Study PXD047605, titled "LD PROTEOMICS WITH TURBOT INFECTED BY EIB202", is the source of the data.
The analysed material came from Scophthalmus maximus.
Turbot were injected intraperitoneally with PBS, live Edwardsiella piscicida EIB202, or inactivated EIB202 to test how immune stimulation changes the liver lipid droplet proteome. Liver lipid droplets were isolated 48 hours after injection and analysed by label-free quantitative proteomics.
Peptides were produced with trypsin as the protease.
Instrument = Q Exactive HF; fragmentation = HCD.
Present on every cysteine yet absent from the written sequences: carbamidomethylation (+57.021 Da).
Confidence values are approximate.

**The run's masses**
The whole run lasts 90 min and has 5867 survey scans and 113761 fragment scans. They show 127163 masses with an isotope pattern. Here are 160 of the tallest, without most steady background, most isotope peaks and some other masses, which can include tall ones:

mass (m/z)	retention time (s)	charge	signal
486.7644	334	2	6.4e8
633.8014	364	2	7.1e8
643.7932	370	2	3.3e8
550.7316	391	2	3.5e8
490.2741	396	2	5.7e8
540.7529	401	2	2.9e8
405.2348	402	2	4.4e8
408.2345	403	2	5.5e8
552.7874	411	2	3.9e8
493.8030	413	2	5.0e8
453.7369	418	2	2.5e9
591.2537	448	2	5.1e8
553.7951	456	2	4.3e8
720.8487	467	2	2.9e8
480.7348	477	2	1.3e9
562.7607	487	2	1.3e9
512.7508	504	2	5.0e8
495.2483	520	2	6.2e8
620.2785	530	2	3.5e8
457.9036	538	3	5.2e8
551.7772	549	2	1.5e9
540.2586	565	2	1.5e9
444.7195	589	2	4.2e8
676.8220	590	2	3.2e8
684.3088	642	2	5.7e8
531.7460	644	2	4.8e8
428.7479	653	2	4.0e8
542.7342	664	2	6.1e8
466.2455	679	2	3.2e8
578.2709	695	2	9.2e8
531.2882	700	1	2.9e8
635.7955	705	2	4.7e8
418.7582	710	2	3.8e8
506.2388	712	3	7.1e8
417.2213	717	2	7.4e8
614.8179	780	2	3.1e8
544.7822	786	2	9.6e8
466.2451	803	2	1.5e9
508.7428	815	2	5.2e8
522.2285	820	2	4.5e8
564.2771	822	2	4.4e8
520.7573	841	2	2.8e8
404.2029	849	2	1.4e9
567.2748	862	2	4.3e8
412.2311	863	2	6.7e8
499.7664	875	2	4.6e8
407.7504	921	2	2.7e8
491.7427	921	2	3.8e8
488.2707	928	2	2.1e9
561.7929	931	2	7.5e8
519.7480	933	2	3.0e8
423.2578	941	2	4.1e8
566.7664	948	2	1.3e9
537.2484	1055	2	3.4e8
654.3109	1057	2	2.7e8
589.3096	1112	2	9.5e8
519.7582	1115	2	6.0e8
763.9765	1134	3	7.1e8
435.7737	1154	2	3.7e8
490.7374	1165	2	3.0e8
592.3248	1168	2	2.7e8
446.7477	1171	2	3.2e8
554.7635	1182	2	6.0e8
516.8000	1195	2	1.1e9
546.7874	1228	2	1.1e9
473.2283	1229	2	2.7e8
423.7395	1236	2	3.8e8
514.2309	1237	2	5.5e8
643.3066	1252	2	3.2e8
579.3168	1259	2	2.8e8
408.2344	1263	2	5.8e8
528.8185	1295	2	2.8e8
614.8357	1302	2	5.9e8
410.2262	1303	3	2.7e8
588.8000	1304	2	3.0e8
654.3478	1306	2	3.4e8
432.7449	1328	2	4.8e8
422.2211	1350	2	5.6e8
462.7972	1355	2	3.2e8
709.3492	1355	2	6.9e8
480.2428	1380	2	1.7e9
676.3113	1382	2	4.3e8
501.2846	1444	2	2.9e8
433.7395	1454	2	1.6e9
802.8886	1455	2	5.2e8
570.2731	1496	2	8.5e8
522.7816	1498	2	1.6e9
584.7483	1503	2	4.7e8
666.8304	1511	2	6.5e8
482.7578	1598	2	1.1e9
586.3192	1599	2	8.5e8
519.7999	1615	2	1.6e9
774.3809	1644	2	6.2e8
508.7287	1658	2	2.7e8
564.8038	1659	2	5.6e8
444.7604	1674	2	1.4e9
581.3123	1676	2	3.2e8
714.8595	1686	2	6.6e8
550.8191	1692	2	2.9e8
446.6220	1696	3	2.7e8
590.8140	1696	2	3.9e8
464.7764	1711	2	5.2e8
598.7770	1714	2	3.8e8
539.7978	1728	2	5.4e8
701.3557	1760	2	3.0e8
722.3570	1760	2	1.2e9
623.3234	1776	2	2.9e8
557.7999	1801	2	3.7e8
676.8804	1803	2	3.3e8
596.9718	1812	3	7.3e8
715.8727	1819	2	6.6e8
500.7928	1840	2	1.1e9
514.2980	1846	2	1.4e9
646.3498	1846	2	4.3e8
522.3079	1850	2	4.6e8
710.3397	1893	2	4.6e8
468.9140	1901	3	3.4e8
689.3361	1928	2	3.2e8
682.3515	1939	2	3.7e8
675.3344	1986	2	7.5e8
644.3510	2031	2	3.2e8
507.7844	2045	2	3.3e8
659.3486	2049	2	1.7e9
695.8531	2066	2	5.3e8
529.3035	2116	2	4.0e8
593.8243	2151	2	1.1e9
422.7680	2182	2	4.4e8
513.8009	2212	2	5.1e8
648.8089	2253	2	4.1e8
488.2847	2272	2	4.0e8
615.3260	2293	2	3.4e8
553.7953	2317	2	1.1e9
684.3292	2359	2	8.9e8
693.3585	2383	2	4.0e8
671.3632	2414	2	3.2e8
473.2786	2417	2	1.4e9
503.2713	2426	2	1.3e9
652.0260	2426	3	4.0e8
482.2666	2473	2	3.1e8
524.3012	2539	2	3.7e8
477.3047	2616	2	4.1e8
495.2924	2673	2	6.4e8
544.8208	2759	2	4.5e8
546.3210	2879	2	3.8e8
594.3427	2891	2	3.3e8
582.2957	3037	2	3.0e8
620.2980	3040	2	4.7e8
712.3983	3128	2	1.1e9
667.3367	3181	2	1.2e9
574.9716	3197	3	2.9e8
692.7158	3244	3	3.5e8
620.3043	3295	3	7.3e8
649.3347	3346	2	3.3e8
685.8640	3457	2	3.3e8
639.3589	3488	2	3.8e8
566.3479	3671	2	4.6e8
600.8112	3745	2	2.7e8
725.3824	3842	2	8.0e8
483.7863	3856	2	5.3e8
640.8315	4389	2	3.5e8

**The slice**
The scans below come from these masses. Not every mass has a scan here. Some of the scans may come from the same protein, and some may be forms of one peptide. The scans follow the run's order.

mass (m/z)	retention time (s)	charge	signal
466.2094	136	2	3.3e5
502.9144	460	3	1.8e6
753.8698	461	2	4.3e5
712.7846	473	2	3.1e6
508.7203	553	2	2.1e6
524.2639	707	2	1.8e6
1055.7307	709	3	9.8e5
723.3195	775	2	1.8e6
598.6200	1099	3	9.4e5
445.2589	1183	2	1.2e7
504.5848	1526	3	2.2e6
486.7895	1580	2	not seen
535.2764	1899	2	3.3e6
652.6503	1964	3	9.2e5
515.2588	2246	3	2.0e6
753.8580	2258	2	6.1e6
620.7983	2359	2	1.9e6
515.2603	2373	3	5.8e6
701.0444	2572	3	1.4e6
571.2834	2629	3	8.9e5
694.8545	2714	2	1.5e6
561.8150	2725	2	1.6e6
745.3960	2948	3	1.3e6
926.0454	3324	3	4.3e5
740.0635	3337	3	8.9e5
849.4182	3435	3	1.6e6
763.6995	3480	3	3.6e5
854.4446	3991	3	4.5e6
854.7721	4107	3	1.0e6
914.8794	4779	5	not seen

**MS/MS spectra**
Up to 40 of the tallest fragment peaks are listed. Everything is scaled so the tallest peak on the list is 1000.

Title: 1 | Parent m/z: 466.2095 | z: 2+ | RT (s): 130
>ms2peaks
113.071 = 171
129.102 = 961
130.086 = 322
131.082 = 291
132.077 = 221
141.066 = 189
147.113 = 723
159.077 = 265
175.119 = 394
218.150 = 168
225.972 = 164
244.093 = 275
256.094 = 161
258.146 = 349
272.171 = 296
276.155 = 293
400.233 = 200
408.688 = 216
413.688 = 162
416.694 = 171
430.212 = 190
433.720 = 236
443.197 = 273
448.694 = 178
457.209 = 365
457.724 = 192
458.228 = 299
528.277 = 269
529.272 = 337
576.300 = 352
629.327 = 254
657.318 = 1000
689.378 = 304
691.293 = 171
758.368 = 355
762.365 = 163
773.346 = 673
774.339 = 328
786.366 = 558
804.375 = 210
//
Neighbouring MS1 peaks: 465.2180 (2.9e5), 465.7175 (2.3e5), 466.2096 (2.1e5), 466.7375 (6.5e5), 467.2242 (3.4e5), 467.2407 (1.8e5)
Top hit: GTDEEQPR
P(correct): 98%
Protein: Plastin-3 (LOC118300141, A0A8D3D3U7)
Fragment ions: 175.119 y1, 272.171 y2, 400.233 y3, 529.272 y4, 773.346 y6, 159.077 b2, 141.066 b2-H2O, 256.094 b3-H2O, 131.082 a2, 457.209 prec-H2O²⁺

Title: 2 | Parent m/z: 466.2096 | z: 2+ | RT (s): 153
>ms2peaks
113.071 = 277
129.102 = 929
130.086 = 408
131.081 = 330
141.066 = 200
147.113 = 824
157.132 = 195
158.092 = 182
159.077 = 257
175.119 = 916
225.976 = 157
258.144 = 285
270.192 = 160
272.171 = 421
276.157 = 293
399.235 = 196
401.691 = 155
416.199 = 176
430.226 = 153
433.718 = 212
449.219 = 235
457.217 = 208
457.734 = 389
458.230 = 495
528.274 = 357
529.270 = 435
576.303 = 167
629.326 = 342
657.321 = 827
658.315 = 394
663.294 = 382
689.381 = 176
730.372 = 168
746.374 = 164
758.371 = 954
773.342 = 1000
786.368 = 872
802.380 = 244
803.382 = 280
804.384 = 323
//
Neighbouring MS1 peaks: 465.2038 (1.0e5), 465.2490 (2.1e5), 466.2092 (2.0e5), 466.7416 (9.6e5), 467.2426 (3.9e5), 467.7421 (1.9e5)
The same precursor as scan 1 and at about the same time. Recurring here: that scan's b2, y1, y2, y4 and y6.
Top hit: GTDEEQPR
P(correct): 99%
Protein: Plastin-3 (LOC118300141, A0A8D3D3U7)
Fragment ions: 175.119 y1, 272.171 y2, 529.270 y4, 658.315 y5, 773.342 y6, 159.077 b2, 158.092 y1-NH3, 141.066 b2-H2O, 131.081 a2

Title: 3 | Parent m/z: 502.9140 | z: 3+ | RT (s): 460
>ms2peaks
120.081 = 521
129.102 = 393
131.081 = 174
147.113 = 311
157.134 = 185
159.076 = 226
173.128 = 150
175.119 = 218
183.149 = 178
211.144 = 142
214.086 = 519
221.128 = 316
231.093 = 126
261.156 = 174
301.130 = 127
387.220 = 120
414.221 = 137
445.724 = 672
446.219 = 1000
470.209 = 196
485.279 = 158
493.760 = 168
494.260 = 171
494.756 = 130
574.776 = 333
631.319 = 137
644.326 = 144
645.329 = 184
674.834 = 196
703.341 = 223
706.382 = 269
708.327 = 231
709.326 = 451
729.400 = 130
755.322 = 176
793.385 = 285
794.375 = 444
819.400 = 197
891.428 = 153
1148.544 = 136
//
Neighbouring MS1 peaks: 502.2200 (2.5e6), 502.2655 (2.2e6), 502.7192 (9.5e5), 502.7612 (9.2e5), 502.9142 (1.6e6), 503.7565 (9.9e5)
Top hit: TGSLSEDDKLENAK
P(correct): 90%
Protein: Plastin-3 (LOC118300141, A0A8D3D3U7)
Fragment ions: 147.113 y1, 1148.544 y10, 574.776 y10²⁺, 631.319 y11²⁺, 674.834 y12²⁺, 703.341 y13²⁺, 159.076 b2, 129.102 y1-H2O, 131.081 a2

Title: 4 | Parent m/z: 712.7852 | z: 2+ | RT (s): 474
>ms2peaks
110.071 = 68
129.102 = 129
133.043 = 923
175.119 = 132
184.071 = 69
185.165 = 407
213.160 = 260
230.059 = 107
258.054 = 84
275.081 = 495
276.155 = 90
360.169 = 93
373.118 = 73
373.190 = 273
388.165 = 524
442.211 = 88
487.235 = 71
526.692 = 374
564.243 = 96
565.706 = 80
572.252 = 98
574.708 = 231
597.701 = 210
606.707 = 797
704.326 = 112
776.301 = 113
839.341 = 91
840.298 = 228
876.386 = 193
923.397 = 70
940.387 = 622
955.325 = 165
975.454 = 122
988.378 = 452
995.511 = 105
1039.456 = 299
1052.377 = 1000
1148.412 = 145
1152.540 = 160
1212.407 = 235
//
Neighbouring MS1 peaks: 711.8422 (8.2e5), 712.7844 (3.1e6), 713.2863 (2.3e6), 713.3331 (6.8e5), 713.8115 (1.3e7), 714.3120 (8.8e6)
Top hit: LVCPDGGM[+15.9949]CEDR
P(correct): 90%
Protein: Putative granulins-like (SMAX5B_020588, A0A2U9CNI5)
Fragment ions: 175.119 y1, 840.298 y7, 955.325 y8, 1052.377 y9, 526.692 y9²⁺, 1212.407 y10, 606.707 y10²⁺, 213.160 b2, 373.190 b3, 776.301 y7-CH4SO, 988.378 y9-CH4SO, 1148.412 y10-CH4SO, 574.708 y10-CH4SO²⁺, 597.701 y10-H2O²⁺, 185.165 a2, 373.118 internal CPD, 133.043 imm. C(cam)

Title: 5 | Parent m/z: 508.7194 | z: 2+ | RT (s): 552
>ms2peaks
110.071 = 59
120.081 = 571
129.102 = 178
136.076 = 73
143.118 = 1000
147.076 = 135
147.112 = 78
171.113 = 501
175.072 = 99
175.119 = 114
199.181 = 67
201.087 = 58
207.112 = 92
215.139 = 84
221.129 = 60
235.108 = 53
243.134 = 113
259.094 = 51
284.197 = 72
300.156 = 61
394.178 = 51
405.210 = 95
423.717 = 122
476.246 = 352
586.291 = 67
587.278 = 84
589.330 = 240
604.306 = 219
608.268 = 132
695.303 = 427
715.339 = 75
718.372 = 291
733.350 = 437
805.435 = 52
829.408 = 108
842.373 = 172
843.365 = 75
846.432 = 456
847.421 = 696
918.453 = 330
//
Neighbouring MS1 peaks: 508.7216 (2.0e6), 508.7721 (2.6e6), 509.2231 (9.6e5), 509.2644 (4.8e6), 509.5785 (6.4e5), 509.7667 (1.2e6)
Top hit: SSFSVDCSK
P(correct): 99%
Protein: Putative filamin-B-like (SMAX5B_001091, A0A2U9BEA5)
Fragment ions: 147.112 y1, 394.178 y3, 608.268 y5, 695.303 y6, 842.373 y7, 175.072 b2, 129.102 y1-H2O, 147.076 a2, 120.081 imm. F
Likely interfering peptide: GILEQNTNK/2 at m/z 508.77, with 171.113 b2, 284.197 b3, 476.246 y4, 604.306 y5, 733.350 y6, 846.432 y7

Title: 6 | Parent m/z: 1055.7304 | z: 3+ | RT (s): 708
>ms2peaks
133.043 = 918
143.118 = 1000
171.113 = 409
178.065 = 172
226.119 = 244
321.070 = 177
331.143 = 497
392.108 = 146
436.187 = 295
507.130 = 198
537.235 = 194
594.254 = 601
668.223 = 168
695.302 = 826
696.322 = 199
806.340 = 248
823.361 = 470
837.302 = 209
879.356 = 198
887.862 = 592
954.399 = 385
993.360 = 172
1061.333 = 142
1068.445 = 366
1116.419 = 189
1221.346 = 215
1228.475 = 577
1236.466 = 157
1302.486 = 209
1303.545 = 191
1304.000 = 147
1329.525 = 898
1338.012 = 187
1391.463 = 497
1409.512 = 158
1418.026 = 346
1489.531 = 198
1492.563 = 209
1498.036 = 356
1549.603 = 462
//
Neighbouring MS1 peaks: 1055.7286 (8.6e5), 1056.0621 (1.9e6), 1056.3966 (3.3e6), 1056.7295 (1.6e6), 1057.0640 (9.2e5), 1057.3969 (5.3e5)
Top hit: AVCCADQEHCCPQGYTCNMQTGTCEK
P(correct): 99%
Protein: Putative granulins-like (SMAX5B_020588, A0A2U9CNI5)
Fragment ions: 436.187 y3, 537.235 y4, 594.254 y5, 695.302 y6, 823.361 y7, 954.399 y8, 1068.445 y9, 1228.475 y10, 1329.525 y11, 1549.603 y13, 887.862 y15²⁺, 1116.419 y18²⁺, 1302.486 y21²⁺, 1338.012 y22²⁺, 1418.026 y23²⁺, 1498.036 y24²⁺, 171.113 b2, 331.143 b3, 1391.463 b11, 837.302 b14²⁺, 806.340 y7-NH3, 879.356 y15-NH3²⁺, 1236.466 y20-NH3²⁺, 1409.512 y23-NH3²⁺, 1489.531 y24-NH3²⁺, 143.118 a2, 226.119 internal PQ, 321.070 internal CC, 392.108 internal CCA, 507.130 internal CCAD, 133.043 imm. C(cam)

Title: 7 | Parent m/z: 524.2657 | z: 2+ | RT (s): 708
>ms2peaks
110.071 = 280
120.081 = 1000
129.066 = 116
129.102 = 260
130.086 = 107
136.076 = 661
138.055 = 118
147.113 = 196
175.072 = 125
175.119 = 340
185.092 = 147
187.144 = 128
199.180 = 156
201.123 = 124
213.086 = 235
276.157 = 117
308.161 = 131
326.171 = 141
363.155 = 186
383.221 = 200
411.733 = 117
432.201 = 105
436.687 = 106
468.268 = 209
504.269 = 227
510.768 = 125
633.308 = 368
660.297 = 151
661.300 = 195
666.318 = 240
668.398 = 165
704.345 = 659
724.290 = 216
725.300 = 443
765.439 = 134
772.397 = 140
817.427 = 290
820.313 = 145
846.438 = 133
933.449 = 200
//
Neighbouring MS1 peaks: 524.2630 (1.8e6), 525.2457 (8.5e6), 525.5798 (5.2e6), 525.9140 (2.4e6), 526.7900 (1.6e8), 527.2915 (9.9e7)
Top hit: ETLAEVEEK
P(correct): 99%
Protein: Leucine rich repeat (in FLII) interacting protein 1a (lrrfip1a, A0A8D3B8S6)
Fragment ions: 147.113 y1, 276.157 y2, 504.269 y4, 633.308 y5, 704.345 y6, 817.427 y7, 129.102 y1-H2O, 130.086 y1-NH3, 213.086 b2-H2O, 326.171 b3-H2O

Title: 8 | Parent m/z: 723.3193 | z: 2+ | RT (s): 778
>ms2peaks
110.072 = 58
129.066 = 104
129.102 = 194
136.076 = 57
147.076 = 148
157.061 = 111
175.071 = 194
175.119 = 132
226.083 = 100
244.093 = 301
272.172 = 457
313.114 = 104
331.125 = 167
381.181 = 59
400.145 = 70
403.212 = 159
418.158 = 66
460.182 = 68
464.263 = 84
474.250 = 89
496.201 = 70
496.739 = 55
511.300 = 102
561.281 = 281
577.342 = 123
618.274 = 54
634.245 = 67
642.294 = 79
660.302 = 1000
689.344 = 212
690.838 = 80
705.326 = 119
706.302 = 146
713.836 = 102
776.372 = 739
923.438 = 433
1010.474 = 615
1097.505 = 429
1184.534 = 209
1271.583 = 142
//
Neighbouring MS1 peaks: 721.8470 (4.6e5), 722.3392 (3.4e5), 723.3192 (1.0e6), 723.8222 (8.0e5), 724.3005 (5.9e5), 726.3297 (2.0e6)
Top hit: SSSSSSFSQSAMPR
P(correct): 99%
Protein: Putative filamin-B-like (SMAX5B_001091, A0A2U9BEA5)
Fragment ions: 175.119 y1, 272.172 y2, 403.212 y3, 474.250 y4, 561.281 y5, 689.344 y6, 776.372 y7, 923.438 y8, 1010.474 y9, 1097.505 y10, 1184.534 y11, 175.071 b2, 496.739 y9-H2O²⁺, 157.061 b2-H2O, 244.093 b3-H2O, 331.125 b4-H2O, 418.158 b5-H2O, 147.076 a2

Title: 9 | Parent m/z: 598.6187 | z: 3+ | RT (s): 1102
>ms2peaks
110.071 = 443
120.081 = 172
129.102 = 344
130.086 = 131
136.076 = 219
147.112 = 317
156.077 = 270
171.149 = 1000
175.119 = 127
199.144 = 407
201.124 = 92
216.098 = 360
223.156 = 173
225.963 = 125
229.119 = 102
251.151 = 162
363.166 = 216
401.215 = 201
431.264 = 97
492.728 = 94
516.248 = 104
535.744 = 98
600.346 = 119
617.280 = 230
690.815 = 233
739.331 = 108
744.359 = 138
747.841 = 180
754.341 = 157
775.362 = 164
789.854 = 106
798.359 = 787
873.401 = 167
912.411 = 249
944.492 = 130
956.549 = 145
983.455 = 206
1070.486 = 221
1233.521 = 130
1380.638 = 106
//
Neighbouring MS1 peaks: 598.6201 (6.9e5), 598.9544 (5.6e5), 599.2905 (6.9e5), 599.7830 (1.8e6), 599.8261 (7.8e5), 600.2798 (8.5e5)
Top hit: VVTNFYSAHDNDGNLK
P(correct): 99%
Protein: protein-glutamine gamma-glutamyltransferase (F2P81_018252, A0A6A4S7Q0)
Fragment ions: 147.112 y1, 431.264 y4, 775.362 y7, 912.411 y8, 983.455 y9, 1070.486 y10, 535.744 y10²⁺, 617.280 y11²⁺, 1380.638 y12, 690.815 y12²⁺, 747.841 y13²⁺, 798.359 y14²⁺, 199.144 b2, 129.102 y1-H2O, 130.086 y1-NH3, 739.331 y13-NH3²⁺, 789.854 y14-NH3²⁺, 171.149 a2, 201.124 internal VT, 216.098 internal TN, 363.166 internal TNF, 110.071 imm. H, 120.081 imm. F, 136.076 imm. Y

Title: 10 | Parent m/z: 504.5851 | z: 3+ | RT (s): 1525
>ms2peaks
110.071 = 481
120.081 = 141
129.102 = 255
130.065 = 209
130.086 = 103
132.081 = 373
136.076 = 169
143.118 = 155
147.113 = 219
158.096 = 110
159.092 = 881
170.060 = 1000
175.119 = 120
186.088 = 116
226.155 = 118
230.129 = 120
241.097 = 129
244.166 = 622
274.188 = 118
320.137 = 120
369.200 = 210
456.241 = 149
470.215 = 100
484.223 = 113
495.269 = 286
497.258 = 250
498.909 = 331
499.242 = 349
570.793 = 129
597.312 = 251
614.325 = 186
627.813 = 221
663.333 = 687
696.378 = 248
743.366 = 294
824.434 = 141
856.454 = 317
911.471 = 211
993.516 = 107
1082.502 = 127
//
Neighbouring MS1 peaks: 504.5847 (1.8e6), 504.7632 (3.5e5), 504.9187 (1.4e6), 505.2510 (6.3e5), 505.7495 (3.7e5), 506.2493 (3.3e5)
Top hit: WANFHLENAGQPK
P(correct): 99%
Protein: Plastin-3 (LOC118300141, A0A8D3D3U7)
Fragment ions: 147.113 y1, 244.166 y2, 614.325 y6, 743.366 y7, 856.454 y8, 993.516 y9, 497.258 y9²⁺, 570.793 y10²⁺, 627.813 y11²⁺, 663.333 y12²⁺, 129.102 y1-H2O, 130.086 y1-NH3, 226.155 y2-H2O, 320.137 b5-NH3²⁺, 230.129 a2, 498.909 prec-NH3³⁺, 186.088 internal AN, 470.215 internal ANFH, 110.071 imm. H, 120.081 imm. F, 159.092 imm. W, 499.242 prec-NH3³⁺ isotope

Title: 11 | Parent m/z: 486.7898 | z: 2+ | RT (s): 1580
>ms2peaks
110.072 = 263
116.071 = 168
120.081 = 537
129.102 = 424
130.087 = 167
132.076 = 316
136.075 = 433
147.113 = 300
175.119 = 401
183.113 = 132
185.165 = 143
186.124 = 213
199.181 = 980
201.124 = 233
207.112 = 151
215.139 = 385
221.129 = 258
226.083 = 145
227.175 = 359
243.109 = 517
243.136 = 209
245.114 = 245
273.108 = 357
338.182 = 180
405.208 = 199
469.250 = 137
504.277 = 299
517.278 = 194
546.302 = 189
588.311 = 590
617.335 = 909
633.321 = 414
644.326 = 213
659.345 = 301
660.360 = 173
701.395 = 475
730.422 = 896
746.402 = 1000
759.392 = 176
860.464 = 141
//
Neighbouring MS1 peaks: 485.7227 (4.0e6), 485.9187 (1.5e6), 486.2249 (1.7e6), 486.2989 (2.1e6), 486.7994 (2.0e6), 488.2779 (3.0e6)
Top hit: LIIEVSGGGK
P(correct): 95%
Protein: protein-glutamine gamma-glutamyltransferase (F2P81_018252, A0A6A4S7Q0)
Fragment ions: 147.113 y1, 405.208 y5, 504.277 y6, 633.321 y7, 746.402 y8, 227.175 b2, 129.102 y1-H2O, 130.087 y1-NH3, 186.124 y2-H2O, 199.181 a2

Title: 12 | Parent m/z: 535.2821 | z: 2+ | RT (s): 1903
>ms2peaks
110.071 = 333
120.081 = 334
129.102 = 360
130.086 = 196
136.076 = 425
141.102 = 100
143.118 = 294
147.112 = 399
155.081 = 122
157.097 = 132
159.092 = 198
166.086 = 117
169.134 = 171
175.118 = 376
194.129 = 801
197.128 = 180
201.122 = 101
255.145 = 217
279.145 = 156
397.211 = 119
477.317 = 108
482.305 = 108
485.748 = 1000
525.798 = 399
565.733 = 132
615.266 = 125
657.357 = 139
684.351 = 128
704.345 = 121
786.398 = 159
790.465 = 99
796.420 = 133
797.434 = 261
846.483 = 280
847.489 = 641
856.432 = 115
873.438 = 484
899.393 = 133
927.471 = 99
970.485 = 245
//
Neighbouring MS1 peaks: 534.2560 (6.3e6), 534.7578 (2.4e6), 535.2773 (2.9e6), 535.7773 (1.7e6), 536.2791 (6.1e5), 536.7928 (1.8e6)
Top hit: VPSEFLSYK
P(correct): 99%
Protein: HEPN domain-containing protein (sacs2, A0A8D3ACB7)
Fragment ions: 147.112 y1, 397.211 y3, 657.357 y5, 786.398 y6, 873.438 y7, 970.485 y8, 485.748 y8²⁺, 197.128 b2, 129.102 y1-H2O, 130.086 y1-NH3, 169.134 a2, 120.081 imm. F, 136.076 imm. Y

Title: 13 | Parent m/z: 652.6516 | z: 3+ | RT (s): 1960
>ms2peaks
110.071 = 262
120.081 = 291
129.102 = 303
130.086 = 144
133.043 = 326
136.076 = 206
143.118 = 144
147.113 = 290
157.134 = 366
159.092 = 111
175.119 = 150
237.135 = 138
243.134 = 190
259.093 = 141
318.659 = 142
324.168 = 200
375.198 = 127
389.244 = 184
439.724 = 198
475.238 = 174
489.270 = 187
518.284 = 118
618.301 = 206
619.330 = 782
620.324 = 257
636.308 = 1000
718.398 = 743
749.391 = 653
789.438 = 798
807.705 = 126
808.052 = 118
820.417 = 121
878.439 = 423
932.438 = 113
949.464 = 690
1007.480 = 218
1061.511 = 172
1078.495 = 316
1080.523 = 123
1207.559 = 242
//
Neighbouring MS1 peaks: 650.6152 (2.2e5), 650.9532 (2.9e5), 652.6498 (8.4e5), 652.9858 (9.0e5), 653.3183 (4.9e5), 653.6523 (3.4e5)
Top hit: VHSPSGALEECAVTELEK
P(correct): 99%
Protein: Putative filamin-B-like (SMAX5B_001091, A0A2U9BEA5)
Fragment ions: 147.113 y1, 389.244 y3, 518.284 y4, 619.330 y5, 718.398 y6, 789.438 y7, 949.464 y8, 475.238 y8²⁺, 1207.559 y10, 237.135 b2, 324.168 b3, 636.308 b7, 318.659 b7²⁺, 749.391 b8, 375.198 b8²⁺, 878.439 b9, 439.724 b9²⁺, 1007.480 b10, 129.102 y1-H2O, 130.086 y1-NH3, 932.438 y8-NH3, 618.301 b7-H2O, 243.134 internal LE, 259.093 internal EE, 110.071 imm. H, 133.043 imm. C(cam)

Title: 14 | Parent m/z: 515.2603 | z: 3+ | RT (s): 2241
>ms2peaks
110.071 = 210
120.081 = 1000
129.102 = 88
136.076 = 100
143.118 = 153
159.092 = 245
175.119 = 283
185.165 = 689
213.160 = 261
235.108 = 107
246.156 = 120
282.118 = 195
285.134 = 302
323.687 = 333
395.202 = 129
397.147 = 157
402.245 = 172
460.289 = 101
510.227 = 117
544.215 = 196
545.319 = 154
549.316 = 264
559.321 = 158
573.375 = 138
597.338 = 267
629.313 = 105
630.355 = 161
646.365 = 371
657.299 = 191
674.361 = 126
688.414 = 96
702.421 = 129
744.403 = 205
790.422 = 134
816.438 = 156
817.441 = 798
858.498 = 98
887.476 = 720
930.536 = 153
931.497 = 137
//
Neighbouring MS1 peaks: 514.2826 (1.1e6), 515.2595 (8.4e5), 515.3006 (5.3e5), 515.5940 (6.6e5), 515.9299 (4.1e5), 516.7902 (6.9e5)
Top hit: FN[+0.9840]GSHIPGSPFQVR
P(correct): 95%
Protein: Putative filamin-B-like (SMAX5B_001091, A0A2U9BEA5)
Fragment ions: 175.119 y1, 402.245 y3, 549.316 y4, 646.365 y5, 323.687 y5²⁺, 790.422 y7, 887.476 y8, 544.215 b5, 657.299 b6, 235.108 a2, 282.118 internal GSH, 395.202 internal GSHI, 397.147 internal N[+0.9840]GSH, 110.071 imm. H, 120.081 imm. F

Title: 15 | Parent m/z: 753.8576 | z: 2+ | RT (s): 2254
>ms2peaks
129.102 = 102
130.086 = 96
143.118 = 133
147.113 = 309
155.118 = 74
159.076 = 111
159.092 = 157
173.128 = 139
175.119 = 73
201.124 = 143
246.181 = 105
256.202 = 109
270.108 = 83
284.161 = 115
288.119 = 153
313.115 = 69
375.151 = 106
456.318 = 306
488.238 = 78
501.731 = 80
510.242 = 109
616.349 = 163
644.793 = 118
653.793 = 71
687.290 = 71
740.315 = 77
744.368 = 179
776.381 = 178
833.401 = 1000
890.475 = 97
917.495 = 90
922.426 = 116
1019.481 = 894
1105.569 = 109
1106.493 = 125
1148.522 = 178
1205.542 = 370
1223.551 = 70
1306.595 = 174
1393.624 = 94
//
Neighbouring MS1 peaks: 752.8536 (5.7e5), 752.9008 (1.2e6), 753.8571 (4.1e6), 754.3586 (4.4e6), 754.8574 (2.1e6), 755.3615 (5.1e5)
Top hit: LSTGEWGCCPLVK
P(correct): 99%
Protein: Putative granulins-like (SMAX5B_020588, A0A2U9CNI5)
Fragment ions: 147.113 y1, 246.181 y2, 456.318 y4, 616.349 y5, 776.381 y6, 833.401 y7, 1019.481 y8, 510.242 y8²⁺, 1148.522 y9, 1205.542 y10, 1306.595 y11, 653.793 y11²⁺, 1393.624 y12, 201.124 b2, 488.238 b5, 129.102 y1-H2O, 130.086 y1-NH3, 501.731 y8-NH3²⁺, 644.793 y11-H2O²⁺, 284.161 b3-H2O, 173.128 a2, 159.076 internal TG, 270.108 internal TGE-H2O, 288.119 internal TGE, 375.151 internal STGE, 159.092 imm. W

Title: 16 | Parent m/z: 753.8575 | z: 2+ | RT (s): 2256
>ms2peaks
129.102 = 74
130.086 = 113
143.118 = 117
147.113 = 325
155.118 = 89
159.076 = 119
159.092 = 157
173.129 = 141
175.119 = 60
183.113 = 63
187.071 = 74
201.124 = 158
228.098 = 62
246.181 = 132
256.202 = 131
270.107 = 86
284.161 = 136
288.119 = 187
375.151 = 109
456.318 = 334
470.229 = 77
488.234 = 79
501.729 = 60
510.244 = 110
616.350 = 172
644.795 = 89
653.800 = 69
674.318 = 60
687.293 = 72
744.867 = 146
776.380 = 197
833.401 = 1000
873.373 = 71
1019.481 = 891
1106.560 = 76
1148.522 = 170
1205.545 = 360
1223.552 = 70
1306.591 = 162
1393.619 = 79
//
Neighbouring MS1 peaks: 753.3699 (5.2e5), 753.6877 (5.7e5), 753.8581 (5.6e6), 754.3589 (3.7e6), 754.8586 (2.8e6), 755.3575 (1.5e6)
Same precursor as scan 15 and at about the same time. Recurring here: scan 15's y7, y8, y8²⁺, y9, y10, y11, y11²⁺ and y12.
Top hit: LSTGEWGCCPLVK
P(correct): 99%
Protein: Putative granulins-like (SMAX5B_020588, A0A2U9CNI5)
Fragment ions: 147.113 y1, 246.181 y2, 456.318 y4, 616.350 y5, 776.380 y6, 833.401 y7, 1019.481 y8, 510.244 y8²⁺, 1148.522 y9, 1205.545 y10, 1306.591 y11, 653.800 y11²⁺, 1393.619 y12, 201.124 b2, 488.234 b5, 674.318 b6, 129.102 y1-H2O, 130.086 y1-NH3, 501.729 y8-NH3²⁺, 644.795 y11-H2O²⁺, 183.113 b2-H2O, 284.161 b3-H2O, 470.229 b5-H2O, 173.129 a2, 159.076 internal TG, 187.071 internal GE, 270.107 internal TGE-H2O, 288.119 internal TGE, 375.151 internal STGE, 159.092 imm. W

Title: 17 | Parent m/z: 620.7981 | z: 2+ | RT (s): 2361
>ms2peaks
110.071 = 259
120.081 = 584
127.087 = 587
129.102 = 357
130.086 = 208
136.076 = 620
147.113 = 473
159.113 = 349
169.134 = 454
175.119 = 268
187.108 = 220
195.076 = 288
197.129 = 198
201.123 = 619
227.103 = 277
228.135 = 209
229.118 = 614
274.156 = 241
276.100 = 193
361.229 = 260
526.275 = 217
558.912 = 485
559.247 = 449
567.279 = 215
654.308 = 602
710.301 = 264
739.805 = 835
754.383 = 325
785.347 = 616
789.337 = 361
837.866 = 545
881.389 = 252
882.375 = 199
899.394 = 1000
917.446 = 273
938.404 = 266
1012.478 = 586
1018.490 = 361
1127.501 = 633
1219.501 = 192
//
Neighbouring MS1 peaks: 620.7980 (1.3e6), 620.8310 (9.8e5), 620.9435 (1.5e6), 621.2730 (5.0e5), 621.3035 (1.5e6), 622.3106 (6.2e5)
Top hit: IDINMSGFSEK
P(correct): 99%
Protein: Plastin-3 (LOC118300141, A0A8D3D3U7)
Fragment ions: 147.113 y1, 567.279 y5, 654.308 y6, 785.347 y7, 899.394 y8, 1012.478 y9, 1127.501 y10, 229.118 b2, 129.102 y1-H2O, 130.086 y1-NH3, 881.389 y8-H2O, 882.375 y8-NH3, 201.123 a2, 228.135 internal IN, 276.100 internal MSG, 120.081 imm. F

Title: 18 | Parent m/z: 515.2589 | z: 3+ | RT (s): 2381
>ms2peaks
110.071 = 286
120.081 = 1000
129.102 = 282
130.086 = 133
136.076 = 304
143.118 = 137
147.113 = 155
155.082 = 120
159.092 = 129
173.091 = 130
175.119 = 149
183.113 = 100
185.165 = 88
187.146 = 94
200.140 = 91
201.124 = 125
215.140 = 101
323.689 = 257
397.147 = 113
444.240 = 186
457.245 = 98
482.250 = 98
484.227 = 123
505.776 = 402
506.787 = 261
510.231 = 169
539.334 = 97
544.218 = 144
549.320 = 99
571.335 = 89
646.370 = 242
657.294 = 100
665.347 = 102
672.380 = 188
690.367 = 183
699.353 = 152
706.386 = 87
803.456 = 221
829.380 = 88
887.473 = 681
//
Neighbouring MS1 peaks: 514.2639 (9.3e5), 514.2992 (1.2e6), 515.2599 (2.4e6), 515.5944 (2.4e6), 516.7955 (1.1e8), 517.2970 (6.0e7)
Same precursor as scan 14, but 2 min later. Recurring here: that scan's b5, b6, y1, y4, y5, y5²⁺ and y8.
Top hit: FN[+0.9840]GSHIPGSPFQVR
P(correct): 65%
Also possible: something else, 35%
Protein: Putative filamin-B-like (SMAX5B_001091, A0A2U9BEA5), if the peptide is right
Fragment ions: 175.119 y1, 549.320 y4, 646.370 y5, 323.689 y5²⁺, 887.473 y8, 444.240 y8²⁺, 544.218 b5, 657.294 b6, 155.082 internal PG, 397.147 internal N[+0.9840]GSH, 110.071 imm. H, 120.081 imm. F

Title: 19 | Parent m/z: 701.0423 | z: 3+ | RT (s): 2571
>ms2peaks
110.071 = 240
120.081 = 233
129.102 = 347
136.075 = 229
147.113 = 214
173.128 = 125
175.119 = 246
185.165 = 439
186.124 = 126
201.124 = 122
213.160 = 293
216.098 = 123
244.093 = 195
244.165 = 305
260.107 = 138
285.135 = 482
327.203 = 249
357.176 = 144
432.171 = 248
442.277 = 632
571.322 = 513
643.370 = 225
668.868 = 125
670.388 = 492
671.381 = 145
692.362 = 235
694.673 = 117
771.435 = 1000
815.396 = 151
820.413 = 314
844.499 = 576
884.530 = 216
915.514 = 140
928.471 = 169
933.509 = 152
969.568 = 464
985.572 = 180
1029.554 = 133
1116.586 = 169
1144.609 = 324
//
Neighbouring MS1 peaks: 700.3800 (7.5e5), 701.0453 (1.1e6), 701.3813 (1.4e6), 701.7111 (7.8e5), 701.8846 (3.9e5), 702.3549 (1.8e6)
Top hit: LVNVTNASETSTLTVEPAVR
P(correct): 99%
Protein: Putative filamin-B-like (SMAX5B_001091, A0A2U9BEA5)
Fragment ions: 175.119 y1, 442.277 y4, 571.322 y5, 670.388 y6, 771.435 y7, 985.572 y9, 213.160 b2, 327.203 b3, 928.471 b9, 185.165 a2, 173.128 internal VT-CO, 201.124 internal VT, 216.098 internal TN

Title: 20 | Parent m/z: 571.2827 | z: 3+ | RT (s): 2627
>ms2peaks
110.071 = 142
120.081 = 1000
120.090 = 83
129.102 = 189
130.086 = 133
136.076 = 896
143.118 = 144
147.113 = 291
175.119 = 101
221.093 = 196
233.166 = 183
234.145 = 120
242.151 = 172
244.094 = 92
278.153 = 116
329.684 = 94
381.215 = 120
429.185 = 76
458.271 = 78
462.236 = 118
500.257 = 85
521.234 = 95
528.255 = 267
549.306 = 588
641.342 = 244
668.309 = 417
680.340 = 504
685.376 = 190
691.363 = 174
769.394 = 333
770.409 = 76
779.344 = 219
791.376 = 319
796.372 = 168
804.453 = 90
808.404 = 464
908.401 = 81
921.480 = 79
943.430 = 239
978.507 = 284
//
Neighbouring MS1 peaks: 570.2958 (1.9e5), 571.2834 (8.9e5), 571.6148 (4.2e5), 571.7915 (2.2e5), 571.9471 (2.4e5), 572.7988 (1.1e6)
Top hit: YAHGVLQFQFNEMK
P(correct): 99%
Protein: Leucine rich repeat (in FLII) interacting protein 1a (lrrfip1a, A0A8D3B8S6)
Fragment ions: 147.113 y1, 278.153 y2, 521.234 y4, 668.309 y5, 796.372 y6, 943.430 y7, 429.185 b4, 528.255 b5, 641.342 b6, 769.394 b7, 129.102 y1-H2O, 130.086 y1-NH3, 779.344 y6-NH3, 500.257 a5, 242.151 internal LQ, 244.094 internal NE, 110.071 imm. H, 120.081 imm. F, 136.076 imm. Y
Likely interfering peptide: YGIQMPAFSK/2 at m/z 571.29, with 221.093 b2, 234.145 y2, 381.215 y3, 462.236 b4, 549.306 y5, 680.340 y6, 808.404 y7, 921.480 y8, 978.507 y9

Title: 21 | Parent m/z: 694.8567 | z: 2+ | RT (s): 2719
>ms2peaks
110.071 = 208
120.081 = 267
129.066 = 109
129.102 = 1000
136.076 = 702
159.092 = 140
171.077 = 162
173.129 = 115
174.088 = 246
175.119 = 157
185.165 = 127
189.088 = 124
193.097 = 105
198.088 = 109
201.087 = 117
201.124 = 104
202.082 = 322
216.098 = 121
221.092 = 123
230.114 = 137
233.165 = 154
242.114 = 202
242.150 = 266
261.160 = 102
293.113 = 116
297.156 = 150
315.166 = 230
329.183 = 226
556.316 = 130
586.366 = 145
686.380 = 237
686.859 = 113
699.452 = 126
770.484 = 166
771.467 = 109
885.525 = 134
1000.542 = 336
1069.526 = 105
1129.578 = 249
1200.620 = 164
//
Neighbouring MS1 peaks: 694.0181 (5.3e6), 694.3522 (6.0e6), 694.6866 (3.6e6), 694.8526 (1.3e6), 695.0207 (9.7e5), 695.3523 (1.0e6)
Top hit: STAEDDALNLIAR
P(correct): 99%
Protein: Leucine rich repeat (in FLII) interacting protein 1a (lrrfip1a, A0A8D3B8S6)
Fragment ions: 175.119 y1, 586.366 y5, 699.452 y6, 770.484 y7, 885.525 y8, 1000.542 y9, 1129.578 y10, 1200.620 y11, 189.088 b2, 171.077 b2-H2O, 242.114 b3-H2O

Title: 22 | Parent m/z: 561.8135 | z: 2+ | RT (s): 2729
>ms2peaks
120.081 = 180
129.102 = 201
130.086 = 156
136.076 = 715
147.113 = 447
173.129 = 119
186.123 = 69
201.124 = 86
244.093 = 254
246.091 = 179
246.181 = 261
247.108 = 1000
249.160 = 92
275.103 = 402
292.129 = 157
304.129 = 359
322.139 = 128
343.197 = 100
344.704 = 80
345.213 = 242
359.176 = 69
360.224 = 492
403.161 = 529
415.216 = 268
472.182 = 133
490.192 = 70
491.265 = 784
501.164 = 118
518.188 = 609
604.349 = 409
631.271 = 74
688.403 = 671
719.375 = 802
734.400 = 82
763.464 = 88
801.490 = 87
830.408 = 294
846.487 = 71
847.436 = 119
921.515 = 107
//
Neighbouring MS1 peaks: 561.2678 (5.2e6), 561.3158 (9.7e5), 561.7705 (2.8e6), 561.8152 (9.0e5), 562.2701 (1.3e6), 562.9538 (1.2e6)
Top hit: GTYIPVFPTK
P(correct): 75%
Also possible: something else, 25%
Protein: protein-glutamine gamma-glutamyltransferase (F2P81_018252, A0A6A4S7Q0), if the peptide is right
Fragment ions: 147.113 y1, 345.213 y3, 688.403 y6, 344.704 y6²⁺, 801.490 y7, 322.139 b3, 129.102 y1-H2O, 130.086 y1-NH3, 304.129 b3-H2O, 120.081 imm. F, 136.076 imm. Y

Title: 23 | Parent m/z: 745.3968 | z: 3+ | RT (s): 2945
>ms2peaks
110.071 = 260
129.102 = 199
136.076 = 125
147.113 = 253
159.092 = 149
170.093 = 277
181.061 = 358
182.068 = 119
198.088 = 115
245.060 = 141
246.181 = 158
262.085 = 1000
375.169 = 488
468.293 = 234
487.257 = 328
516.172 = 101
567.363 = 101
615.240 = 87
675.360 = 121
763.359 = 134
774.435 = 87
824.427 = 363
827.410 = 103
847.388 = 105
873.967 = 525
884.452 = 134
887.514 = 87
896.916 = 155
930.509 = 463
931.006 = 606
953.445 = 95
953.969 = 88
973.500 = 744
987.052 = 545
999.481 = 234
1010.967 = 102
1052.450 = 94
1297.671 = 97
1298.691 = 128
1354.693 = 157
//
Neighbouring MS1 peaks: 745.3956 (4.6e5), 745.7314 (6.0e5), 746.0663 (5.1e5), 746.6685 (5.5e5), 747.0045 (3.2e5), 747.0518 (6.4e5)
Top hit: NM[+15.9949]LLVGVHGPQVPCEEVLVK
P(correct): 90%
Protein: Putative filamin-B-like (SMAX5B_001091, A0A2U9BEA5)
Fragment ions: 147.113 y1, 246.181 y2, 973.500 y8, 487.257 y8²⁺, 1297.671 y11, 1354.693 y12, 824.427 y15²⁺, 873.967 y16²⁺, 930.509 y17²⁺, 987.052 y18²⁺, 262.085 b2, 375.169 b3, 129.102 y1-H2O, 198.088 b2-CH4SO, 245.060 b2-NH3, 516.172 internal PCEE, 615.240 internal PCEEV, 110.071 imm. H, 931.006 y17²⁺ isotope

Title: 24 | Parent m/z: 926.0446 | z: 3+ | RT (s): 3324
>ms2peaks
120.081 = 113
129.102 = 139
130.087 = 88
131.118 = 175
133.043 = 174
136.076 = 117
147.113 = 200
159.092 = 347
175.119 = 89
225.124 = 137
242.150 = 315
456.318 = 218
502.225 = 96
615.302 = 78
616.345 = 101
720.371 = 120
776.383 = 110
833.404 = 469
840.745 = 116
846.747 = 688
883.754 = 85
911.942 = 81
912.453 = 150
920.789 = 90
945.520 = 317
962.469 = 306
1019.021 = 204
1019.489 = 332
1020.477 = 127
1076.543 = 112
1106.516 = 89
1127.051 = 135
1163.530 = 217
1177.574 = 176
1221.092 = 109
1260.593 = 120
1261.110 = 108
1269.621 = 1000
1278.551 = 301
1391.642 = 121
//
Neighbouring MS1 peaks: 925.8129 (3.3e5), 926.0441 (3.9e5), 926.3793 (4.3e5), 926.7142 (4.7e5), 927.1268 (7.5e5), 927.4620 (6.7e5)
Top hit: STCDDGSTCCQLLDGSWGCCPLVK
P(correct): 90%
Protein: Putative granulins-like (SMAX5B_020588, A0A2U9CNI5)
Fragment ions: 147.113 y1, 456.318 y4, 616.345 y5, 776.383 y6, 833.404 y7, 1019.489 y8, 1106.516 y9, 1163.530 y10, 1278.551 y11, 1391.642 y12, 129.102 y1-H2O, 130.087 y1-NH3, 133.043 imm. C(cam), 159.092 imm. W

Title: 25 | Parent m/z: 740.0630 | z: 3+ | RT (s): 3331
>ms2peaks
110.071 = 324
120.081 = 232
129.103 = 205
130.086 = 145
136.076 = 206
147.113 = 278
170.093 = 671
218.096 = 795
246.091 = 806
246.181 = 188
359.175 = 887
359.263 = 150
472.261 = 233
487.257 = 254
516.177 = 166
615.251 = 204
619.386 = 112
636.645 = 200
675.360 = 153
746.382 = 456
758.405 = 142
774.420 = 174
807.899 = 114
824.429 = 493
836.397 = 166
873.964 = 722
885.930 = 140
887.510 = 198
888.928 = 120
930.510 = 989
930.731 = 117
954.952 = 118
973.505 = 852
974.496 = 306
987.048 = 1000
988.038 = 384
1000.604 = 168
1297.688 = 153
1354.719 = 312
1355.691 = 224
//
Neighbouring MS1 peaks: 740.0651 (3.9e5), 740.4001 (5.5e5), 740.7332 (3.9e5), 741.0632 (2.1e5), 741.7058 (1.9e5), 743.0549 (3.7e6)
Compared with scan 23, this peptide measures about 16.00 Da lighter. Shared peaks include scan 23's y8, y8²⁺, y11, y12, y15²⁺, y16²⁺, y17²⁺ and y18²⁺. Moved by the same mass: that scan's b2 to 246.091, b3 to 359.175.
Top hit: NMLLVGVHGPQVPCEEVLVK
P(correct): 99%
Protein: Putative filamin-B-like (SMAX5B_001091, A0A2U9BEA5)
Fragment ions: 147.113 y1, 246.181 y2, 359.263 y3, 973.505 y8, 487.257 y8²⁺, 1297.688 y11, 1354.719 y12, 746.382 y13²⁺, 824.429 y15²⁺, 873.964 y16²⁺, 930.510 y17²⁺, 987.048 y18²⁺, 246.091 b2, 359.175 b3, 472.261 b4, 129.103 y1-H2O, 130.086 y1-NH3, 807.899 b15-NH3²⁺, 218.096 a2, 516.177 internal PCEE, 110.071 imm. H

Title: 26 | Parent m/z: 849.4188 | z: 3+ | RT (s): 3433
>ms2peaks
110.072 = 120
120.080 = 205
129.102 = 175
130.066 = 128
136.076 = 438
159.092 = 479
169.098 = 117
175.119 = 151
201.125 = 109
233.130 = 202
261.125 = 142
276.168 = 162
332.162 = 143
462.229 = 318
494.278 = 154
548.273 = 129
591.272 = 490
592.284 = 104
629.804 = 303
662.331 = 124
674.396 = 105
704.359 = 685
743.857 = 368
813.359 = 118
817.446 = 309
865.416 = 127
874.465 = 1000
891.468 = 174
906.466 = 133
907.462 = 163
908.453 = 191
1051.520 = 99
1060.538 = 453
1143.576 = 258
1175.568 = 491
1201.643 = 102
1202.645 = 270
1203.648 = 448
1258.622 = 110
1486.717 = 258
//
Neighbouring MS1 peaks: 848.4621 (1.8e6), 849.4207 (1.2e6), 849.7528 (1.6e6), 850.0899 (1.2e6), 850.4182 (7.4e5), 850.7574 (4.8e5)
Top hit: YPALTKPENEDIDWGLLEGETR
P(correct): 99%
Protein: Plastin-3 (LOC118300141, A0A8D3D3U7)
Fragment ions: 175.119 y1, 276.168 y2, 462.229 y4, 591.272 y5, 704.359 y6, 817.446 y7, 874.465 y8, 1060.538 y9, 1175.568 y10, 1051.520 y18²⁺, 261.125 b2, 332.162 b3, 674.396 b6, 1143.576 b10, 629.804 b11²⁺, 1486.717 b13, 743.857 b13²⁺, 865.416 b15²⁺, 233.130 a2, 169.098 internal PA, 136.076 imm. Y, 159.092 imm. W

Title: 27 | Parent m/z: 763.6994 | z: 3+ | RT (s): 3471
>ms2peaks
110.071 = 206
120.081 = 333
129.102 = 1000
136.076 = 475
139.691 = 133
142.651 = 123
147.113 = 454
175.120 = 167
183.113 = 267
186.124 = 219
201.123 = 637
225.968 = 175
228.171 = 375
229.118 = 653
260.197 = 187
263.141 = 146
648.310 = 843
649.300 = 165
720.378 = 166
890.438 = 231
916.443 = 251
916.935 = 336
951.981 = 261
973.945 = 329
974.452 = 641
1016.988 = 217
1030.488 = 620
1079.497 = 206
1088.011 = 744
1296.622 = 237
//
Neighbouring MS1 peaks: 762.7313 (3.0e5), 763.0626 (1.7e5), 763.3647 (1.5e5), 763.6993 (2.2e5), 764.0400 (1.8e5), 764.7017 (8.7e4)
Top hit: IDLDNNGHICDYELNELLK picked at isotope +1
P(correct): 85%
Also possible: something else, 15%
Protein: Plastin-3 (LOC118300141, A0A8D3D3U7)
Fragment ions: 147.113 y1, 260.197 y2, 1296.622 y10, 916.443 y15²⁺, 973.945 y16²⁺, 1030.488 y17²⁺, 1088.011 y18²⁺, 229.118 b2, 129.102 y1-H2O, 1079.497 y18-NH3²⁺, 974.452 b9-H2O, 201.123 a2, 110.071 imm. H, 136.076 imm. Y

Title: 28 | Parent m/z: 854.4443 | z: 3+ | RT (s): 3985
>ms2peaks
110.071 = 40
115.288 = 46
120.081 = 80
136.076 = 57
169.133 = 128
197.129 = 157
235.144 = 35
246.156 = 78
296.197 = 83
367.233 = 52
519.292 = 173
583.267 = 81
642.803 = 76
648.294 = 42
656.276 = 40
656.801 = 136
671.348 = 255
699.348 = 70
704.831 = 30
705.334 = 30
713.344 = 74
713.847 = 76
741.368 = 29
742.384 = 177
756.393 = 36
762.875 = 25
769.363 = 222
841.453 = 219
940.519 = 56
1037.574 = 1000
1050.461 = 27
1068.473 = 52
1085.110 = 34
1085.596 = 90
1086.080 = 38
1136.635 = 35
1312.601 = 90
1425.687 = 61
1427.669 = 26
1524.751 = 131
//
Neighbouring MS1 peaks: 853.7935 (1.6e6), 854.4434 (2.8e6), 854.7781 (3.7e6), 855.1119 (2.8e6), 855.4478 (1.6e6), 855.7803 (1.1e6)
Top hit: FNEQHIPDSPFLVPVVAPVNDAR
P(correct): 99%
Protein: Putative filamin-B-like (SMAX5B_001091, A0A2U9BEA5)
Fragment ions: 246.156 y2, 671.348 y6, 742.384 y7, 841.453 y8, 940.519 y9, 1037.574 y10, 519.292 y10²⁺, 1136.635 y11, 1086.080 y20²⁺, 656.276 b5, 769.363 b6, 1068.473 b9, 583.267 b10²⁺, 1312.601 b11, 656.801 b11²⁺, 1425.687 b12, 713.344 b12²⁺, 1524.751 b13, 762.875 b13²⁺, 1050.461 b9-H2O, 648.294 b11-NH3²⁺, 704.831 b12-NH3²⁺, 741.368 a6, 169.133 internal VP-CO, 197.129 internal VP, 296.197 internal VPV, 367.233 internal PVVA, 110.071 imm. H, 120.081 imm. F, 705.334 b12-NH3²⁺ isotope, 713.847 b12²⁺ isotope

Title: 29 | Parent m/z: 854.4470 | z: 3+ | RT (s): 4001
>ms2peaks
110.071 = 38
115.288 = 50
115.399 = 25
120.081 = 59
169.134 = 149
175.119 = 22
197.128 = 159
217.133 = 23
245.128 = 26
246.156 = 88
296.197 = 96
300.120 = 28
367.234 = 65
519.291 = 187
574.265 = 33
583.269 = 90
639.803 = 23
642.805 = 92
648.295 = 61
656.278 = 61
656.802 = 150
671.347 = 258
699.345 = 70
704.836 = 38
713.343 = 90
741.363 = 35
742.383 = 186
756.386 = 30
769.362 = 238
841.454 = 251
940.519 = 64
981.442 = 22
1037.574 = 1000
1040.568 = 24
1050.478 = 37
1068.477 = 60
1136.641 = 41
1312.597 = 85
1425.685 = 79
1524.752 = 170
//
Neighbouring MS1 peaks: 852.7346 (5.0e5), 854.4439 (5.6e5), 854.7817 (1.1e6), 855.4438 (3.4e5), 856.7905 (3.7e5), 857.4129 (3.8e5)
Same precursor as scan 28 and at about the same time. Shared peaks include that scan's y2, y6, y7, y8, y9, y10, y10²⁺ and y11.
Top hit: FNEQHIPDSPFLVPVVAPVNDAR
P(correct): 99%
Protein: Putative filamin-B-like (SMAX5B_001091, A0A2U9BEA5)
Fragment ions: 175.119 y1, 246.156 y2, 671.347 y6, 742.383 y7, 841.454 y8, 940.519 y9, 1037.574 y10, 519.291 y10²⁺, 1136.641 y11, 656.278 b5, 769.362 b6, 981.442 b8, 1068.477 b9, 583.269 b10²⁺, 1312.597 b11, 656.802 b11²⁺, 1425.685 b12, 713.343 b12²⁺, 1524.752 b13, 574.265 b10-H2O²⁺, 704.836 b12-NH3²⁺, 741.363 a6, 169.134 internal VP-CO, 197.128 internal VP, 217.133 internal PF-CO, 245.128 internal PF, 296.197 internal VPV, 300.120 internal PDS, 367.234 internal PVVA, 110.071 imm. H, 120.081 imm. F

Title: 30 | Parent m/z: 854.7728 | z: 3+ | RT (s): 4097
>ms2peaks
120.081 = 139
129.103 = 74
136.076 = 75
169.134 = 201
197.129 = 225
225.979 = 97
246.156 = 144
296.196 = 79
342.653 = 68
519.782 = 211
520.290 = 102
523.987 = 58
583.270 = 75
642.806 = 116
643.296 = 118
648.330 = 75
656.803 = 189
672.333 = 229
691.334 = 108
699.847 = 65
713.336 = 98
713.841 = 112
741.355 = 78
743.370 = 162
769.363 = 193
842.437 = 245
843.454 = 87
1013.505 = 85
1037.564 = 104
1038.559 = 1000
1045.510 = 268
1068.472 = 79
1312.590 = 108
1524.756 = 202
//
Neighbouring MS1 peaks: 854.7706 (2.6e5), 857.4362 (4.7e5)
Relative to scan 29, this peptide measures about 0.98 Da heavier. The peaks in common include that scan's b6, b9, b10²⁺, b11, b11²⁺, b12²⁺, b13 and y2. Shifted by that mass, divided by the ion's charge: that scan's y6 to 672.333, y7 to 743.370, y8 to 842.437, y10 to 1038.559, y10²⁺ to 519.782.
Top hit: FNEQHIPDSPFLVPVVAPVN[+0.9840]DAR
P(correct): 85%
Also possible: something else, 15%
Protein: Putative filamin-B-like (SMAX5B_001091, A0A2U9BEA5)
Fragment ions: 246.156 y2, 672.333 y6, 743.370 y7, 842.437 y8, 1038.559 y10, 519.782 y10²⁺, 769.363 b6, 1068.472 b9, 583.270 b10²⁺, 1312.590 b11, 656.803 b11²⁺, 713.336 b12²⁺, 1524.756 b13, 169.134 internal VP-CO, 197.129 internal VP, 296.196 internal VPV, 120.081 imm. F, 713.841 b12²⁺ isotope

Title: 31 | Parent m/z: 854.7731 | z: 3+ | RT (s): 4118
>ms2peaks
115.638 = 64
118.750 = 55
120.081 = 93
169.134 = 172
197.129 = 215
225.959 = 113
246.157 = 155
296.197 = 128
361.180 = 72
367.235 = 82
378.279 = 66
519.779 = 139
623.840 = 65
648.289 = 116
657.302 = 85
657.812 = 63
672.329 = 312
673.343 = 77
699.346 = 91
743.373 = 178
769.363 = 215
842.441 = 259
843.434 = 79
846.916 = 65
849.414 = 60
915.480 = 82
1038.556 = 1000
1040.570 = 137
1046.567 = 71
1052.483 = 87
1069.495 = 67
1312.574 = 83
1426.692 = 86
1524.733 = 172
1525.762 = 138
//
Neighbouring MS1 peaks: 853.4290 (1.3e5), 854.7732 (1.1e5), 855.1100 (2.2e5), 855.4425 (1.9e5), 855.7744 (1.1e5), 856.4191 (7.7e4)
The same precursor as scan 30 and at about the same time. Recurring here: that scan's b11, b13, y2, y6, y7, y8, y10 and y10²⁺.
Top hit: FNEQHIPDSPFLVPVVAPVN[+0.9840]DAR
P(correct): 85%
Also possible: something else, 15%
Protein: Putative filamin-B-like (SMAX5B_001091, A0A2U9BEA5)
Fragment ions: 246.157 y2, 361.180 y3, 672.329 y6, 743.373 y7, 842.441 y8, 1038.556 y10, 519.779 y10²⁺, 769.363 b6, 1312.574 b11, 1524.733 b13, 648.289 b11-NH3²⁺, 169.134 internal VP-CO, 197.129 internal VP, 296.197 internal VPV, 367.235 internal PVVA, 120.081 imm. F

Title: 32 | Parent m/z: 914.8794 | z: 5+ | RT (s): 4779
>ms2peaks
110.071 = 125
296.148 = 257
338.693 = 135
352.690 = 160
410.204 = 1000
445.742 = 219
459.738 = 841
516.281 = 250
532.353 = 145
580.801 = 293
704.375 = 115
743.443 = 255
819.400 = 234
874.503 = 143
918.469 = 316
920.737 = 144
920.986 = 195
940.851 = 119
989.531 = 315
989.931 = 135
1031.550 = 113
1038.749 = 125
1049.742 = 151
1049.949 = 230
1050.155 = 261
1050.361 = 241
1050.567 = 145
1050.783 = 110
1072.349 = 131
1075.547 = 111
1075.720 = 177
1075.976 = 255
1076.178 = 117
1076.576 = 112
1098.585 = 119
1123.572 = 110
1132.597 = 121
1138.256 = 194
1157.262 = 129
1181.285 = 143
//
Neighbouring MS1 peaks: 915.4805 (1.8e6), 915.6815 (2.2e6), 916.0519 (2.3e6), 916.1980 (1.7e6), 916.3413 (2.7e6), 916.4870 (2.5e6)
Top hit: not identified

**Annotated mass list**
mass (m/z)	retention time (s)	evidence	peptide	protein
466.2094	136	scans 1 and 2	GTDEEQPR	Plastin-3 (A0A8D3D3U7)
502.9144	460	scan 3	TGSLSEDDKLENAK	Plastin-3 (A0A8D3D3U7)
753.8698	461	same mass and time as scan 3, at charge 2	TGSLSEDDKLENAK	Plastin-3 (A0A8D3D3U7)
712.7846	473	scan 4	LVCPDGGM[+15.9949]CEDR	Putative granulins-like (A0A2U9CNI5)
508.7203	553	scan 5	SSFSVDCSK	Putative filamin-B-like (A0A2U9BEA5)
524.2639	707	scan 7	ETLAEVEEK	lrrfip1a
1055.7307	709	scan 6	AVCCADQEHCCPQGYTCNMQTGTCEK	Putative granulins-like (A0A2U9CNI5)
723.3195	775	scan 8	SSSSSSFSQSAMPR	Putative filamin-B-like (A0A2U9BEA5)
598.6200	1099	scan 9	VVTNFYSAHDNDGNLK	protein-glutamine gamma-glutamyltransferase (A0A6A4S7Q0)
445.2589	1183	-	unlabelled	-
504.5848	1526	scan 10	WANFHLENAGQPK	Plastin-3 (A0A8D3D3U7)
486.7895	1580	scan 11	LIIEVSGGGK	protein-glutamine gamma-glutamyltransferase (A0A6A4S7Q0)
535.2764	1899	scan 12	VPSEFLSYK	sacs2
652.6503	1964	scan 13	VHSPSGALEECAVTELEK	Putative filamin-B-like (A0A2U9BEA5)
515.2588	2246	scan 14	FN[+0.9840]GSHIPGSPFQVR	Putative filamin-B-like (A0A2U9BEA5)
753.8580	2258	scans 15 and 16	LSTGEWGCCPLVK	Putative granulins-like (A0A2U9CNI5)
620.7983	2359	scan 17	IDINMSGFSEK	Plastin-3 (A0A8D3D3U7)
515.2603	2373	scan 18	FN[+0.9840]GSHIPGSPFQVR (uncertain)	Putative filamin-B-like (A0A2U9BEA5), if the peptide is right
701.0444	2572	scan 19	LVNVTNASETSTLTVEPAVR	Putative filamin-B-like (A0A2U9BEA5)
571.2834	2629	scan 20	YAHGVLQFQFNEMK	lrrfip1a
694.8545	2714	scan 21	STAEDDALNLIAR	lrrfip1a
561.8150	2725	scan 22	GTYIPVFPTK (uncertain)	protein-glutamine gamma-glutamyltransferase (A0A6A4S7Q0), if the peptide is right
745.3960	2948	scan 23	NM[+15.9949]LLVGVHGPQVPCEEVLVK	Putative filamin-B-like (A0A2U9BEA5)
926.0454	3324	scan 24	STCDDGSTCCQLLDGSWGCCPLVK	Putative granulins-like (A0A2U9CNI5)
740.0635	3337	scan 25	NMLLVGVHGPQVPCEEVLVK	Putative filamin-B-like (A0A2U9BEA5)
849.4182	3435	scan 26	YPALTKPENEDIDWGLLEGETR	Plastin-3 (A0A8D3D3U7)
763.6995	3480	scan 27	IDLDNNGHICDYELNELLK picked at isotope +1	Plastin-3 (A0A8D3D3U7)
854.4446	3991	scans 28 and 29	FNEQHIPDSPFLVPVVAPVNDAR	Putative filamin-B-like (A0A2U9BEA5)
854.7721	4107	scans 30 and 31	FNEQHIPDSPFLVPVVAPVN[+0.9840]DAR	Putative filamin-B-like (A0A2U9BEA5)
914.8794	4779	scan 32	unlabelled	-

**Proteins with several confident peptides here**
- Scans 1, 2, 3, 10, 17, 26 and 27: 6 peptides of Plastin-3 (LOC118300141, A0A8D3D3U7). These scans cover residues 28-46, 276-288, 313-331, 377-398 and 573-586 of its 629 residues.
- Scans 4, 6, 15, 16 and 24: 4 peptides of Putative granulins-like (SMAX5B_020588, A0A2U9CNI5). These scans cover residues 20-31, 111-134 and 609-647 of its 757 residues.
- Scans 5, 8, 13, 14, 19, 23, 25, 28, 29, 30 and 31: 7 peptides of Putative filamin-B-like (SMAX5B_001091, A0A2U9BEA5). These scans cover residues 2235-2257, 2292-2309, 2330-2343, 2445-2478, 2503-2511 and 2515-2534 of its 2574 residues. Scan 18 may belong here too.
- Scans 7, 20 and 21: 3 peptides of Leucine rich repeat (in FLII) interacting protein 1a (lrrfip1a, A0A8D3B8S6). These scans cover residues 17-29, 152-160 and 215-228 of its 1209 residues.
- Scans 9 and 11: 2 peptides of protein-glutamine gamma-glutamyltransferase (F2P81_018252, A0A6A4S7Q0). These scans cover residues 387-402 and 681-690 of its 776 residues. Scan 22 may belong here too.